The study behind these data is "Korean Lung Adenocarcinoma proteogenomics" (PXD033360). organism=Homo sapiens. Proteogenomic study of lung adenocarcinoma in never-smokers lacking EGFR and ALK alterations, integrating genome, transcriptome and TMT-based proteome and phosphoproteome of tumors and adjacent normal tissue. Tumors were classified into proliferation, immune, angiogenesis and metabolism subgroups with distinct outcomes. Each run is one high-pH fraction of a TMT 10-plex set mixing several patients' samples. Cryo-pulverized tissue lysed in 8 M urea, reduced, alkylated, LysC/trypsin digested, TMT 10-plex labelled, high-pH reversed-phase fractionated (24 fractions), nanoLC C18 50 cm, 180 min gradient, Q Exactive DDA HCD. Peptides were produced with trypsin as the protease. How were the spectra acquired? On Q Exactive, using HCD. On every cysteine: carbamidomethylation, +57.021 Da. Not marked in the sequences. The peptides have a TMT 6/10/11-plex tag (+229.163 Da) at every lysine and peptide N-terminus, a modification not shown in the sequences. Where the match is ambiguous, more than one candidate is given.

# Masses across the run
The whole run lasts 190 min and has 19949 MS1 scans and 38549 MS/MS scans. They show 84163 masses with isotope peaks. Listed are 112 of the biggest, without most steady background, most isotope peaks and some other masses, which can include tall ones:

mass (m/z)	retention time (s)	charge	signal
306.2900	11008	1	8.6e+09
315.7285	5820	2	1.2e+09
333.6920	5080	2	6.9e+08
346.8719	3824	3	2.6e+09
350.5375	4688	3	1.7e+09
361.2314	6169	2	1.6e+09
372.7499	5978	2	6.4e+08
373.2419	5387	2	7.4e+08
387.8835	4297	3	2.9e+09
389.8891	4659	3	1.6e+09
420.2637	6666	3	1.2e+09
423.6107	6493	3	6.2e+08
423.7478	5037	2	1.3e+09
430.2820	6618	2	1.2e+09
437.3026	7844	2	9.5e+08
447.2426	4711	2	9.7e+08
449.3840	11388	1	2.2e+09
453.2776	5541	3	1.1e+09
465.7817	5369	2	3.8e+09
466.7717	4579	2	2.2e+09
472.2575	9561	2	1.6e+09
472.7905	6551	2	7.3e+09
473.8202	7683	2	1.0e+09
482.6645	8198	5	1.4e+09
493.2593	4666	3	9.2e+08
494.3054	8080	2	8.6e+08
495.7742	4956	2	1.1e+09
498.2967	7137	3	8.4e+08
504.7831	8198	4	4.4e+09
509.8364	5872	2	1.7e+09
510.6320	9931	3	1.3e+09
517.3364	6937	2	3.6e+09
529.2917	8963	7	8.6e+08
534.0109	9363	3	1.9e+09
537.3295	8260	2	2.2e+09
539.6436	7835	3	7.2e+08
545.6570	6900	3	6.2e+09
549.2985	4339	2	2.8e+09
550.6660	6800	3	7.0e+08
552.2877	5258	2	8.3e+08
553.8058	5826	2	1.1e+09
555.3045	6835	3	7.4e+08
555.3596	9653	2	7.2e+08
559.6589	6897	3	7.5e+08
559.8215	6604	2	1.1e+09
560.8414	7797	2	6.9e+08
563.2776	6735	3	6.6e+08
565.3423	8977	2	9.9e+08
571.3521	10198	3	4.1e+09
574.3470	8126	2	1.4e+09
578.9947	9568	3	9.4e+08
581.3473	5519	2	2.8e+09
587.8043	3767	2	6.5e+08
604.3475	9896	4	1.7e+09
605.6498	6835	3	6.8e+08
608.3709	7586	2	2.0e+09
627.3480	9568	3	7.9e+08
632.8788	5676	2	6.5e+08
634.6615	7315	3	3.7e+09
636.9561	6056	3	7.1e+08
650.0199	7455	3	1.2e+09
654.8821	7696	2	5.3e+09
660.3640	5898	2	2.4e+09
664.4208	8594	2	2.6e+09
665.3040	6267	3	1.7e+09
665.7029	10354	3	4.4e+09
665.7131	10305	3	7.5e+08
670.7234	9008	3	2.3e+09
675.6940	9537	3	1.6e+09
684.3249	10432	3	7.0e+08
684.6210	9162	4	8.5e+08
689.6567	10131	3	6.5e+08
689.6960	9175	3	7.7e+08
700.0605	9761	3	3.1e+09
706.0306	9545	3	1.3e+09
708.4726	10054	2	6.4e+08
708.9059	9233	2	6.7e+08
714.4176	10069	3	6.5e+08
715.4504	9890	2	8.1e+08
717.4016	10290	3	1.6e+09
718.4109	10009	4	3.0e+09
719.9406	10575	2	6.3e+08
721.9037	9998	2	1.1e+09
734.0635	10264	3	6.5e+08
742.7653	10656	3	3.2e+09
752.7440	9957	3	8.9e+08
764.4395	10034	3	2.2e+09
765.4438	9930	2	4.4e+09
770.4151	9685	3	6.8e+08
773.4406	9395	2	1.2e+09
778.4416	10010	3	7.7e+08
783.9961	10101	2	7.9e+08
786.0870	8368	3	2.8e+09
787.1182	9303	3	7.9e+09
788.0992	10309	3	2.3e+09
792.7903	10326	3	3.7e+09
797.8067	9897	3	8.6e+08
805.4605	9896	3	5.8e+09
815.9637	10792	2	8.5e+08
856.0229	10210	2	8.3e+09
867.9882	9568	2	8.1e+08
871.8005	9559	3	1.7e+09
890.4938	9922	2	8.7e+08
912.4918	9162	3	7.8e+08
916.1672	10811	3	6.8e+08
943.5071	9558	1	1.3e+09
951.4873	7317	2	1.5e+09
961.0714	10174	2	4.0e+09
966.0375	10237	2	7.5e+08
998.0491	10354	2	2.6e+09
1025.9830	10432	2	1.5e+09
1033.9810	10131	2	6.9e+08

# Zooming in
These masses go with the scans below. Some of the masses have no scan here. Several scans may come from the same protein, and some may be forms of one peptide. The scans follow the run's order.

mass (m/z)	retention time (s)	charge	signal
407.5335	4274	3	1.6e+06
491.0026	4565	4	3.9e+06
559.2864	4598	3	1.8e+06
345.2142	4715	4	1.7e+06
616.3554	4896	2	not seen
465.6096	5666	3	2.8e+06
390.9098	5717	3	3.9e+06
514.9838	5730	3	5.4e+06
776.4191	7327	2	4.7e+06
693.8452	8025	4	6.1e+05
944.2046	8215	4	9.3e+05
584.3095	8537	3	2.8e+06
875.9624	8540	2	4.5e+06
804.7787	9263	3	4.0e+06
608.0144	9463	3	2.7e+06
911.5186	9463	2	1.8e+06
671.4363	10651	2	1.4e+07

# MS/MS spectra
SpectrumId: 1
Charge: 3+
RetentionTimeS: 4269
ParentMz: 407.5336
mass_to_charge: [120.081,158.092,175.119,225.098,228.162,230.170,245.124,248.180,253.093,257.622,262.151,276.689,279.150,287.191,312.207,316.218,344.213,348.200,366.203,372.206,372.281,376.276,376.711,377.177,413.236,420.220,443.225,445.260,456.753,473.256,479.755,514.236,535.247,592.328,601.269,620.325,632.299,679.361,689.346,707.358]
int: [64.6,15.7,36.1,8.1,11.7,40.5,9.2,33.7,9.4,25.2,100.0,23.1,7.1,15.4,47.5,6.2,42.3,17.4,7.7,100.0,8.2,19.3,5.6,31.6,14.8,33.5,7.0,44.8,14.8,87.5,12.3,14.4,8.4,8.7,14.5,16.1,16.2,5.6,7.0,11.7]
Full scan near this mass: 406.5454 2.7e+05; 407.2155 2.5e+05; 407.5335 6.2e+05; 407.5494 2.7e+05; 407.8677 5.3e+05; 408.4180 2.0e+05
Peak annotations: 175.119: y1 +R | 262.151: y2 +S | 377.177: y3 +D | 514.236: y4 +H | 257.622: y4 2+ | 601.269: y5 +S | 344.213: b1 +N | 473.256: b2 +E | 620.325: b3 +F | 707.358: b4 +S | 158.092: y1-NH3 | 245.124: y2-NH3 | 689.346: b4-H2O | 316.218: a1 | 445.260: a2 | 592.328: a3 | 679.361: a4 | 225.098: int. SH | 253.093: int. HD | 120.081: imm. F | 230.170: whole tag
Peptide matches:
* NEFSHDSR (99%)
From: Ras-related protein Rab-25 (RAB25, P57735)

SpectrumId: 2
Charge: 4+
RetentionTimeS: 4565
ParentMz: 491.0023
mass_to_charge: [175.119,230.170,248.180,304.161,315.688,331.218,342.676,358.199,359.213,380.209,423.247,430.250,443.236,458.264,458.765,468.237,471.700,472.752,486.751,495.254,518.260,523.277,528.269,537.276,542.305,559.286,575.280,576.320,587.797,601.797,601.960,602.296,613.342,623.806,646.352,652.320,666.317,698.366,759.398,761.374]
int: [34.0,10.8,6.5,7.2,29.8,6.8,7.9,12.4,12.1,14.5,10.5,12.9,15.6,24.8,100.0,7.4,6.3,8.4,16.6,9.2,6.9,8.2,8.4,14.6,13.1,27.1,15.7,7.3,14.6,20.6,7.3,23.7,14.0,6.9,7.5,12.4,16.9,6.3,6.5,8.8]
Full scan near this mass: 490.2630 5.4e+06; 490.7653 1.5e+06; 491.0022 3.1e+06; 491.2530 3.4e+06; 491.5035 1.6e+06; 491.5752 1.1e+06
Peak annotations: 175.119: y1 +R | 304.161: y2 +E | 315.688: y5 2+ +AVR | 380.209: y6 2+ +E | 495.254: y8 2+ +TE | 623.806: y11 2+ +EGA | 468.237: y12 3+ +R | 359.213: b1 +E | 430.250: b2 +A | 358.199: b4 2+ +ER | 486.751: b7 2+ +EGA | 537.276: b8 2+ +T | 601.797: b9 2+ +E | 666.317: b10 2+ +E | 443.236: y3-NH3 | 542.305: y4-NH3 | 613.342: y5-NH3 | 698.366: b4-NH3 | 528.269: b8-H2O 2+ | 331.218: a1 | 230.170: whole tag | 602.296: b9 2+ iso1
Peptide matches:
* EAEREGATEEAVRER (99%)
From: Methylthioribose-1-phosphate isomerase (MRI1, Q9BV20)

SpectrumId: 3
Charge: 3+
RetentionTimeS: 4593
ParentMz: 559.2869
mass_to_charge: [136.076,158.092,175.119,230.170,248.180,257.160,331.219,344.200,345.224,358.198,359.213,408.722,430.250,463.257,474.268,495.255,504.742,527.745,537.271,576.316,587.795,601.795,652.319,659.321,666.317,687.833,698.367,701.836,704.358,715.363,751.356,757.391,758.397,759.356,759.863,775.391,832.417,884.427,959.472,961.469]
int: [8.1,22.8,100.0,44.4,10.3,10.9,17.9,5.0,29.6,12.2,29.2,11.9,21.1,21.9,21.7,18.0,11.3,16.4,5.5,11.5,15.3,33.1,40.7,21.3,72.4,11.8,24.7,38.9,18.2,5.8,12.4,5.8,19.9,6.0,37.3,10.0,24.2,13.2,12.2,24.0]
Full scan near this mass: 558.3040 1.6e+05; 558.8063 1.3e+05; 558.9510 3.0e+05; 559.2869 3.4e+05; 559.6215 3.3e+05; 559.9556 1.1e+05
Compared with scan 2, the neutral mass is about 285.14 Da lighter. Shared peaks include that scan's b1, b2, b4 2+, b8 2+, b9 2+, b10 2+ and y1.
Peak annotations: 175.119: y1 +R | 345.224: y3 +AV | 474.268: y4 +E | 704.358: y6 +TE | 775.391: y7 +A | 832.417: y8 +G | 961.469: y9 +E | 659.321: y12 2+ +AER | 359.213: b1 +E | 430.250: b2 +A | 358.198: b4 2+ +ER | 537.271: b8 2+ | 601.795: b9 2+ +E | 666.317: b10 2+ +E | 701.836: b11 2+ +A | 158.092: y1-NH3 | 257.160: y2-NH3 | 757.391: y7-H2O | 698.367: b4-NH3 | 884.427: b6-NH3 | 331.219: a1 | 230.170: whole tag
Peptide matches:
* EAEREGATEEAVR (99%)
From: Methylthioribose-1-phosphate isomerase (MRI1, Q9BV20)

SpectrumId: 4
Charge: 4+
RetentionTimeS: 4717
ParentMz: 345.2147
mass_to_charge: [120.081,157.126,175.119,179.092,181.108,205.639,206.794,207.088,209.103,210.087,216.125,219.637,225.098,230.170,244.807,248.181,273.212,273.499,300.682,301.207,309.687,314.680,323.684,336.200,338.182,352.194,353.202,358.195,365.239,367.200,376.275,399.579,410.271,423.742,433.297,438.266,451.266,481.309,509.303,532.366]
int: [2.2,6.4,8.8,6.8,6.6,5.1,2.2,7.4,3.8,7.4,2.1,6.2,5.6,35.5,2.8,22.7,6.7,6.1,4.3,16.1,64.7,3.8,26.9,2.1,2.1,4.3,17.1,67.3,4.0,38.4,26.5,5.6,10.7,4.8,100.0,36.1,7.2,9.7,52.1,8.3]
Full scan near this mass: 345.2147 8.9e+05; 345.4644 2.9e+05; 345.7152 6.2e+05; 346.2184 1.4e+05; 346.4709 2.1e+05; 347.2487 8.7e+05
Peak annotations: 376.275: y1 +K | 433.297: y2 +G | 532.366: y3 +V | 301.207: b1 +A | 438.266: b2 +H | 219.637: b2 2+ | 509.303: b3 +A | 323.684: b4 2+ +H | 216.125: b4 3+ | 367.200: b5 2+ +S | 423.742: b6 2+ +L | 314.680: b4-H2O 2+ | 358.195: b5-H2O 2+ | 273.212: a1 | 410.271: a2 | 481.309: a3 | 181.108: int. HA-CO | 207.088: int. HS-H2O | 209.103: int. HA | 225.098: int. HS | 338.182: int. HSL | 230.170: whole tag
Peptide matches:
* AHAHSLVGK (99%)
From: Nuclear factor NF-kappa-B p100 subunit (NFKB2, Q00653)

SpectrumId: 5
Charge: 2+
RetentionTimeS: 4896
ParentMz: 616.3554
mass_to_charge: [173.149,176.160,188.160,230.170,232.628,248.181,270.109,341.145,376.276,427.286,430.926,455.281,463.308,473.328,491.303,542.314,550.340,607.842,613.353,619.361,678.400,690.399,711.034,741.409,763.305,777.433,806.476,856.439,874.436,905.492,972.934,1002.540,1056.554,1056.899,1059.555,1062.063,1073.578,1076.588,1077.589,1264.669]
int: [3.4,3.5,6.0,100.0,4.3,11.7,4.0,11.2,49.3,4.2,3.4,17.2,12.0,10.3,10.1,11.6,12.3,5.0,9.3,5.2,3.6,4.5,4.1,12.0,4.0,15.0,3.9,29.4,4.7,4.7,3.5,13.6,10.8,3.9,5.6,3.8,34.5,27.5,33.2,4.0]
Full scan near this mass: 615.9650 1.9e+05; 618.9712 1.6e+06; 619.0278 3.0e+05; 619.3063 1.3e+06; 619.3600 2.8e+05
Peak annotations: 376.276: y1 +K | 491.303: y2 +D | 619.361: y3 +Q | 690.399: y4 +A | 777.433: y5 +S | 905.492: y6 +Q | 455.281: b2 +PQ | 542.314: b3 +S | 613.353: b4 +A | 741.409: b5 +Q | 856.439: b6 +D | 427.286: a2 | 607.842: precursor-NH3 2+ | 230.170: whole tag
Peptide matches:
* PQSAQDK (99%)
From: Splicing factor 1 (SF1, Q15637)

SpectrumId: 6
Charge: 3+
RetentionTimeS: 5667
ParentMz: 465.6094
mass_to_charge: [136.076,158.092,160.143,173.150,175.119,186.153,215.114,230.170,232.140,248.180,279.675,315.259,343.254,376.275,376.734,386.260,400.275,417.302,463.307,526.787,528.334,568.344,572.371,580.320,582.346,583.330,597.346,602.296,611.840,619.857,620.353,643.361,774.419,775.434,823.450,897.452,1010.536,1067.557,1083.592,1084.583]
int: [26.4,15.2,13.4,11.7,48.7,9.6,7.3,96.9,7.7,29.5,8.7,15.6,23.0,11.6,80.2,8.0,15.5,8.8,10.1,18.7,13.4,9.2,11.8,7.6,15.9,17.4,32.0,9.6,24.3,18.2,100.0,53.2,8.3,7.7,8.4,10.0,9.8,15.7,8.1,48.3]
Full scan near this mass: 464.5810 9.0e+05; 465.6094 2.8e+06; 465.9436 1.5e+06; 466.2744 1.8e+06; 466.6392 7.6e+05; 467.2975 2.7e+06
Peak annotations: 175.119: y1 +R | 232.140: y2 +G | 376.734: y4 2+ +YK | 526.787: y7 2+ +GQD | 343.254: b1 +I | 400.275: b2 +G | 528.334: b3 +Q | 643.361: b4 +D | 582.346: b6 2+ +YK | 158.092: y1-NH3 | 215.114: y2-NH3 | 572.371: y3-NH3 | 315.259: a1 | 136.076: imm. Y | 230.170: whole tag
Peptide matches:
* IGQDYKGR (99%)
From: Versican core protein (VCAN, P13611)

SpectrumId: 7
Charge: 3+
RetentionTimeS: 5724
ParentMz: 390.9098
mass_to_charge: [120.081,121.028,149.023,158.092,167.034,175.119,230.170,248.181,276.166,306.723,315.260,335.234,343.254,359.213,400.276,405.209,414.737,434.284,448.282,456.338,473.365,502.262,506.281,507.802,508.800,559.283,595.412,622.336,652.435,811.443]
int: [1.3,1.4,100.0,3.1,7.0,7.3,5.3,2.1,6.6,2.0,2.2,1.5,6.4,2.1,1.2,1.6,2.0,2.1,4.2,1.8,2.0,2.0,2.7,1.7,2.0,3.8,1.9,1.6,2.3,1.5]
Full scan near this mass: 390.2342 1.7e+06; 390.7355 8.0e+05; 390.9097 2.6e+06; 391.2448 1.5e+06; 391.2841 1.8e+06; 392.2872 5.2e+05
Peak annotations: 175.119: y1 +R | 276.166: y2 +T | 405.209: y3 +E | 502.262: y4 +P | 559.283: y5 +G | 414.737: y7 2+ +LR | 343.254: b1 +L | 456.338: b2 +L | 306.723: b3 2+ +R | 335.234: b4 2+ +G | 448.282: b6 2+ +PE | 158.092: y1-NH3 | 811.443: y7-NH3 | 595.412: b3-NH3 | 652.435: b4-NH3 | 315.260: a1 | 230.170: whole tag
Peptide matches:
* LLRGPETR (99%)
From: Nuclear factor NF-kappa-B p100 subunit (NFKB2, Q00653)

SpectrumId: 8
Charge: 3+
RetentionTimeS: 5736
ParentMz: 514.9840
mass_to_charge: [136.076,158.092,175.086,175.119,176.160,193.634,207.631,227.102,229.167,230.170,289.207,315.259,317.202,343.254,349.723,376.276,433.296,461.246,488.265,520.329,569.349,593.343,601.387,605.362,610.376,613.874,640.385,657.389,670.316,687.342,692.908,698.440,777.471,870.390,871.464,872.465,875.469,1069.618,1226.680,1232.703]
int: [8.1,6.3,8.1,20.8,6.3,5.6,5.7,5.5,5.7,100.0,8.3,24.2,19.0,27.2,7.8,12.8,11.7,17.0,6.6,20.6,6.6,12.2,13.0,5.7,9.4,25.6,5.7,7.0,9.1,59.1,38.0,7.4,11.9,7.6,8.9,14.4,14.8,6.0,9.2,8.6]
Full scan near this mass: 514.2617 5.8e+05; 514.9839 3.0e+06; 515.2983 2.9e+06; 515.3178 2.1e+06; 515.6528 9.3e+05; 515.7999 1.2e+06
Peak annotations: 376.276: y1 +K | 433.296: y2 +G | 520.329: y3 +S | 777.471: y6 +GSL | 613.874: y10 2+ | 317.202: b1 +S | 610.376: b4 +PPV | 605.362: y10-NH3 2+ | 289.207: a1 | 230.170: whole tag
Peptide matches:
* SPPVRGSLSGK (99%)
From: Versican core protein (VCAN, P13611)
Looks chimeric with: IPEATNR/2 at m/z 515.30, with 175.119: y1 | 461.246: y4 | 569.349: b3 | 640.385: b4 | 687.342: y6

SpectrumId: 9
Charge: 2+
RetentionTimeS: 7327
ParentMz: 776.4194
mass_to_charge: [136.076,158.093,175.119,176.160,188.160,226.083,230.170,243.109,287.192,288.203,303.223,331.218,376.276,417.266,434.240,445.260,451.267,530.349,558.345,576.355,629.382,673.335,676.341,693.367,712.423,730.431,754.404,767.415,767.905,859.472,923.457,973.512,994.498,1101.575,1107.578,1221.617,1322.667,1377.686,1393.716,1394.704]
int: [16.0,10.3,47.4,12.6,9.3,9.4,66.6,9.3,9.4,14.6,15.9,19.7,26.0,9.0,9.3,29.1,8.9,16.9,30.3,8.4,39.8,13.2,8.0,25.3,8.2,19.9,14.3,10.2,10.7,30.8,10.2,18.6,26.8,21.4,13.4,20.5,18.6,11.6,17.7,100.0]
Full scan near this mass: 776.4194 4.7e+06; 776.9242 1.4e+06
Peak annotations: 175.119: y1 +R | 288.203: y2 +L | 451.267: y3 +Y | 693.367: y5 +NQ | 923.457: y7 +TE | 994.498: y8 +A | 1107.578: y9 +L | 1221.617: y10 +N | 331.218: b1 +T | 445.260: b2 +N | 558.345: b3 +L | 629.382: b4 +A | 730.431: b5 +T | 859.472: b6 +E | 973.512: b7 +N | 1101.575: b8 +Q | 158.093: y1-NH3 | 434.240: y3-NH3 | 676.341: y5-NH3 | 712.423: b5-H2O | 303.223: a1 | 417.266: a2 | 530.349: a3 | 767.415: precursor-H2O 2+ | 767.905: precursor-NH3 2+ | 243.109: int. NQ | 136.076: imm. Y | 230.170: whole tag
Peptide matches:
* TNLATENQYLR (99%)
From: Cell cycle progression protein 1 (CCPG1, Q9ULG6)

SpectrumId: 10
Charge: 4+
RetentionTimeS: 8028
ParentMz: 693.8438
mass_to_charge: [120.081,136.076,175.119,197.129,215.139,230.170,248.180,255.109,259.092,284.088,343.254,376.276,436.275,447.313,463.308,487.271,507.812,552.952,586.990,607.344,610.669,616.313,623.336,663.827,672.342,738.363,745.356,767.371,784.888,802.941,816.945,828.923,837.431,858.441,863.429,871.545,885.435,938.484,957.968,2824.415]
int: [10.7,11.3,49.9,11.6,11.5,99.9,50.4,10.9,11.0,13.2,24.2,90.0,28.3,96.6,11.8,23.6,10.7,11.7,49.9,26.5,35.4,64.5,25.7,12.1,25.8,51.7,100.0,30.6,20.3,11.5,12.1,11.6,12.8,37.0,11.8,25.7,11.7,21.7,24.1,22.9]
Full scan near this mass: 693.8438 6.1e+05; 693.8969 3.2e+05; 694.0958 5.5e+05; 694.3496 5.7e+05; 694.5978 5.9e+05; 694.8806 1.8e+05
Peak annotations: 175.119: y1 +R | 672.342: y10 2+ | 828.923: y13 2+ +ALE | 552.952: y13 3+ | 957.968: y15 2+ +EE | 487.271: b2 +EQ | 616.313: b3 +E | 745.356: b4 +E | 858.441: b5 +L | 663.827: y10-NH3 2+ | 784.888: y12-NH3 2+ | 230.170: whole tag
Peptide matches:
* EQEELEEALEVERQENEQRR (90%)
From: CDK-activating kinase assembly factor MAT1 (MNAT1, P51948)

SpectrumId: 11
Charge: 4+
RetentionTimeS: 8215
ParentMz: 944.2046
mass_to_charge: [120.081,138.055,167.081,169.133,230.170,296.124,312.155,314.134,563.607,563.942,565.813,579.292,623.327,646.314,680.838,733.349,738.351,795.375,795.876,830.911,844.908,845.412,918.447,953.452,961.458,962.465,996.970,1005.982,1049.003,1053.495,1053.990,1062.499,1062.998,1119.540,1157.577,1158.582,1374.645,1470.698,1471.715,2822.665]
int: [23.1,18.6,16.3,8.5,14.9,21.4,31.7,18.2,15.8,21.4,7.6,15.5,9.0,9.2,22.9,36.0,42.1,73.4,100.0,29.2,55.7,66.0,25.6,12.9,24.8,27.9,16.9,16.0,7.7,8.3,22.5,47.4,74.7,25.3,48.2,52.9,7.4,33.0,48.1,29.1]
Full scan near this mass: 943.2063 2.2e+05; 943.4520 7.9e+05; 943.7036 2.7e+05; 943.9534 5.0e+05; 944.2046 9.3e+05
Peak annotations: 565.813: b6 2+ | 623.327: b7 2+ +D | 680.838: b8 2+ +D | 738.351: b9 2+ +D | 795.375: b10 2+ +N | 844.908: b11 2+ +V | 918.447: b12 2+ +F | 1062.499: b15 2+ +SSN | 646.314: y6-CH4SO | 733.349: y7-CH4SO | 961.458: y9-CH4SO | 1157.577: y11-CH4SO | 1470.698: y14-CH4SO | 953.452: b13-NH3 2+ | 996.970: b14-NH3 2+ | 1053.495: b15-H2O 2+ | 1053.990: b15-NH3 2+ | 296.124: int. PSE-H2O | 312.155: int. PVD | 314.134: int. PSE | 120.081: imm. F | 230.170: whole tag | 795.876: b10 2+ iso1 | 845.412: b11 2+ iso1 | 962.465: y9-CH4SO iso1 | 1062.998: b15 2+ iso1 | 1158.582: y11-CH4SO iso1
Peptide matches:
* NGEENKDDDNVFSSNLPSEPVDISTAM[+15.9949]SER selected as M+3 (70%)
* NGEENKDDDNVFSSNLPSEP[+15.9949]VDISTAMSER selected as M+3 (5%)
* NGEENKDDDNVFSSNLP[+15.9949]SEPVDISTAMSER selected as M+3 (5%)
* NGEENKDDDNVFSSN[+0.9840]LPSEPVDISTAM[+15.9949]SER selected as M+2 (5%)
From: Protein SON (SON, P18583)

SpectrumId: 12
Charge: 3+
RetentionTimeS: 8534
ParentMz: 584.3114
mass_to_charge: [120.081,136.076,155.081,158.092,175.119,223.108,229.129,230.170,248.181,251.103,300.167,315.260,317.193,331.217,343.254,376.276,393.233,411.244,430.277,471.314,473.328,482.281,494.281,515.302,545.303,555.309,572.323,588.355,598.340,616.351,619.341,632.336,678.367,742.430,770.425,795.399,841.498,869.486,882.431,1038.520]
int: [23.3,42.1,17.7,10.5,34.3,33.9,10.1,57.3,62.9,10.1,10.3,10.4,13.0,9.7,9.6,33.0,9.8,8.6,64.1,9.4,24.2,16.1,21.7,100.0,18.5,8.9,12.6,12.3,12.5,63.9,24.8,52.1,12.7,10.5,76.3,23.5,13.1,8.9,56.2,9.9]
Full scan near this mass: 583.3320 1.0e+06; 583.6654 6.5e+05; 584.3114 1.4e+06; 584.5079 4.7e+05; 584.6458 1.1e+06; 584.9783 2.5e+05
Peak annotations: 175.119: y1 +R | 317.193: y3 +AA | 430.277: y4 +I | 545.303: y5 +D | 632.336: y6 +S | 795.399: y7 +Y | 882.431: y8 +S | 1038.520: y10 +GV | 343.254: b1 +L | 515.302: b3 +GD | 616.351: b4 +T | 770.425: b6 +PG | 869.486: b7 +V | 158.092: y1-NH3 | 229.129: y2-NH3 | 300.167: y3-NH3 | 598.340: b4-H2O | 315.260: a1 | 588.355: a4 | 742.430: a6 | 841.498: a7 | 155.081: int. PG | 223.108: int. SY-CO | 251.103: int. SY | 136.076: imm. Y | 230.170: whole tag
Peptide matches:
* LGDTPGVSYSDIAAR (99%)
From: Vacuolar protein sorting-associated protein 16 homolog (VPS16, Q9H269)

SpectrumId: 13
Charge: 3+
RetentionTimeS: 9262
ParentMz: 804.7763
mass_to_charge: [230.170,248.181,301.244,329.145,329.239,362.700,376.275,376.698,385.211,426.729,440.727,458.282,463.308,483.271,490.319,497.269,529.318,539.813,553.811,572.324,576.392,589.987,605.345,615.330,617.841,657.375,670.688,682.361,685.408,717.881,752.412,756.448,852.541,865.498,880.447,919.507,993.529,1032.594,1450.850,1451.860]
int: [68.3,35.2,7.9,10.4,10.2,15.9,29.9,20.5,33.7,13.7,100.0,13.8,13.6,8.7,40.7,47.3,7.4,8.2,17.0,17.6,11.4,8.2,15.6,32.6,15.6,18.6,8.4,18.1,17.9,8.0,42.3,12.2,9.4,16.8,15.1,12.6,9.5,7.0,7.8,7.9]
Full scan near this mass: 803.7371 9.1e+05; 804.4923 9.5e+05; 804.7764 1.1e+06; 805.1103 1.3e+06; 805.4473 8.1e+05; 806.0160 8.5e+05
Peak annotations: 376.275: y1 +K | 490.319: y2 +N | 605.345: y3 +D | 752.412: y4 +F | 865.498: y5 +I | 615.330: b3 +EQQ | 376.698: b4 2+ +H | 880.447: b5 +Q | 440.727: b5 2+ | 993.529: b6 +L | 497.269: b6 2+ | 553.811: b7 2+ +I | 617.841: b8 2+ +Q | 682.361: b9 2+ +E | 717.881: b10 2+ +A | 1032.594: y7-NH3 | 329.145: int. QEA | 230.170: whole tag
Peptide matches:
* EQQHQLIQEALIFDNK (90%)
From: Alpha-actinin-4 (ACTN4, O43707)

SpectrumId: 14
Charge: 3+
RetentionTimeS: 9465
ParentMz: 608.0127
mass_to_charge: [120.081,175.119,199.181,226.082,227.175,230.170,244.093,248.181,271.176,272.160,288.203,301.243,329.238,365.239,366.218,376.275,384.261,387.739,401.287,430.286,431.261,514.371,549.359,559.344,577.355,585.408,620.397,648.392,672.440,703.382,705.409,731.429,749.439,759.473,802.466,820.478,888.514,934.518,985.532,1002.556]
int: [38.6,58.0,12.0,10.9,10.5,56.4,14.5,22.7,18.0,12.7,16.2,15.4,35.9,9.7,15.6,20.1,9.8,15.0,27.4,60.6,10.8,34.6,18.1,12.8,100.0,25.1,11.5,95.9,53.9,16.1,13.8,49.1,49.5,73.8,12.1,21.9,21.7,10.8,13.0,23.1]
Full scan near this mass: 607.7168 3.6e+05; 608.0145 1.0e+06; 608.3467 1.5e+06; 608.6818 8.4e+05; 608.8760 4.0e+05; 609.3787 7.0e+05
Peak annotations: 175.119: y1 +R | 288.203: y2 +I | 401.287: y3 +L | 514.371: y4 +L | 585.408: y5 +A | 672.440: y6 +S | 759.473: y7 +S | 888.514: y8 +E | 1002.556: y9 +N | 329.238: b1 +V | 430.286: b2 +T | 577.355: b3 +F | 648.392: b4 +A | 749.439: b5 +T | 820.478: b6 +A | 934.518: b7 +N | 271.176: y2-NH3 | 384.261: y3-NH3 | 985.532: y9-NH3 | 559.344: b3-H2O | 731.429: b5-H2O | 802.466: b6-H2O | 301.243: a1 | 549.359: a3 | 620.397: a4 | 199.181: int. LL-CO | 226.082: int. NE-H2O | 227.175: int. LL | 244.093: int. NE | 272.160: int. SAL | 120.081: imm. F | 230.170: whole tag
Peptide matches:
* VTFATANESSALLIR (99%)
From: PX domain-containing protein kinase-like protein (PXK, Q7Z7A4)

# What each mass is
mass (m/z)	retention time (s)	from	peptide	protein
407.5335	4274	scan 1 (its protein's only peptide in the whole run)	NEFSHDSR	RAB25 (rests on one peptide)
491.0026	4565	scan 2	EAEREGATEEAVRER	MRI1
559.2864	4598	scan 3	EAEREGATEEAVR	MRI1
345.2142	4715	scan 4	AHAHSLVGK	NFKB2
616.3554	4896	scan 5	PQSAQDK	SF1
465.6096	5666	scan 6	IGQDYKGR	VCAN
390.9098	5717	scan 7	LLRGPETR	NFKB2
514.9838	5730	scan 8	SPPVRGSLSGK	VCAN
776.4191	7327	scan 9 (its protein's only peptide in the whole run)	TNLATENQYLR	CCPG1 (rests on one peptide)
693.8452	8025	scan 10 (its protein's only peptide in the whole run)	EQEELEEALEVERQENEQRR	MNAT1 (rests on one peptide)
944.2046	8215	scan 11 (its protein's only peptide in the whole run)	NGEENKDDDNVFSSNLPSEPVDISTAM[+15.9949]SER selected as M+3 (modification uncertain)	SON (rests on one peptide)
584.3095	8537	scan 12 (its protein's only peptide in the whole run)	LGDTPGVSYSDIAAR	VPS16 (rests on one peptide)
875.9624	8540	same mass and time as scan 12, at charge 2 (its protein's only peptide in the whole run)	LGDTPGVSYSDIAAR	VPS16 (rests on one peptide)
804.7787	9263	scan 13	EQQHQLIQEALIFDNK	ACTN4
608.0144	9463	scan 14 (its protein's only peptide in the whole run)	VTFATANESSALLIR	PXK (rests on one peptide)
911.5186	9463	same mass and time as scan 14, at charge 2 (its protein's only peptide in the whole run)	VTFATANESSALLIR	PXK (rests on one peptide)
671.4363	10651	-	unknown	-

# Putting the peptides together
- Scans 2 and 3: 2 peptides of Methylthioribose-1-phosphate isomerase (MRI1, Q9BV20). These scans cover residues 110-124 of its 369 residues.
- Scans 4 and 7: 2 peptides of Nuclear factor NF-kappa-B p100 subunit (NFKB2, Q00653). These scans cover residues 104-112 and 846-853 of its 900 residues.
- Scans 6 and 8: 2 peptides of Versican core protein (VCAN, P13611). These scans cover residues 29-39 and 93-100 of its 3396 residues.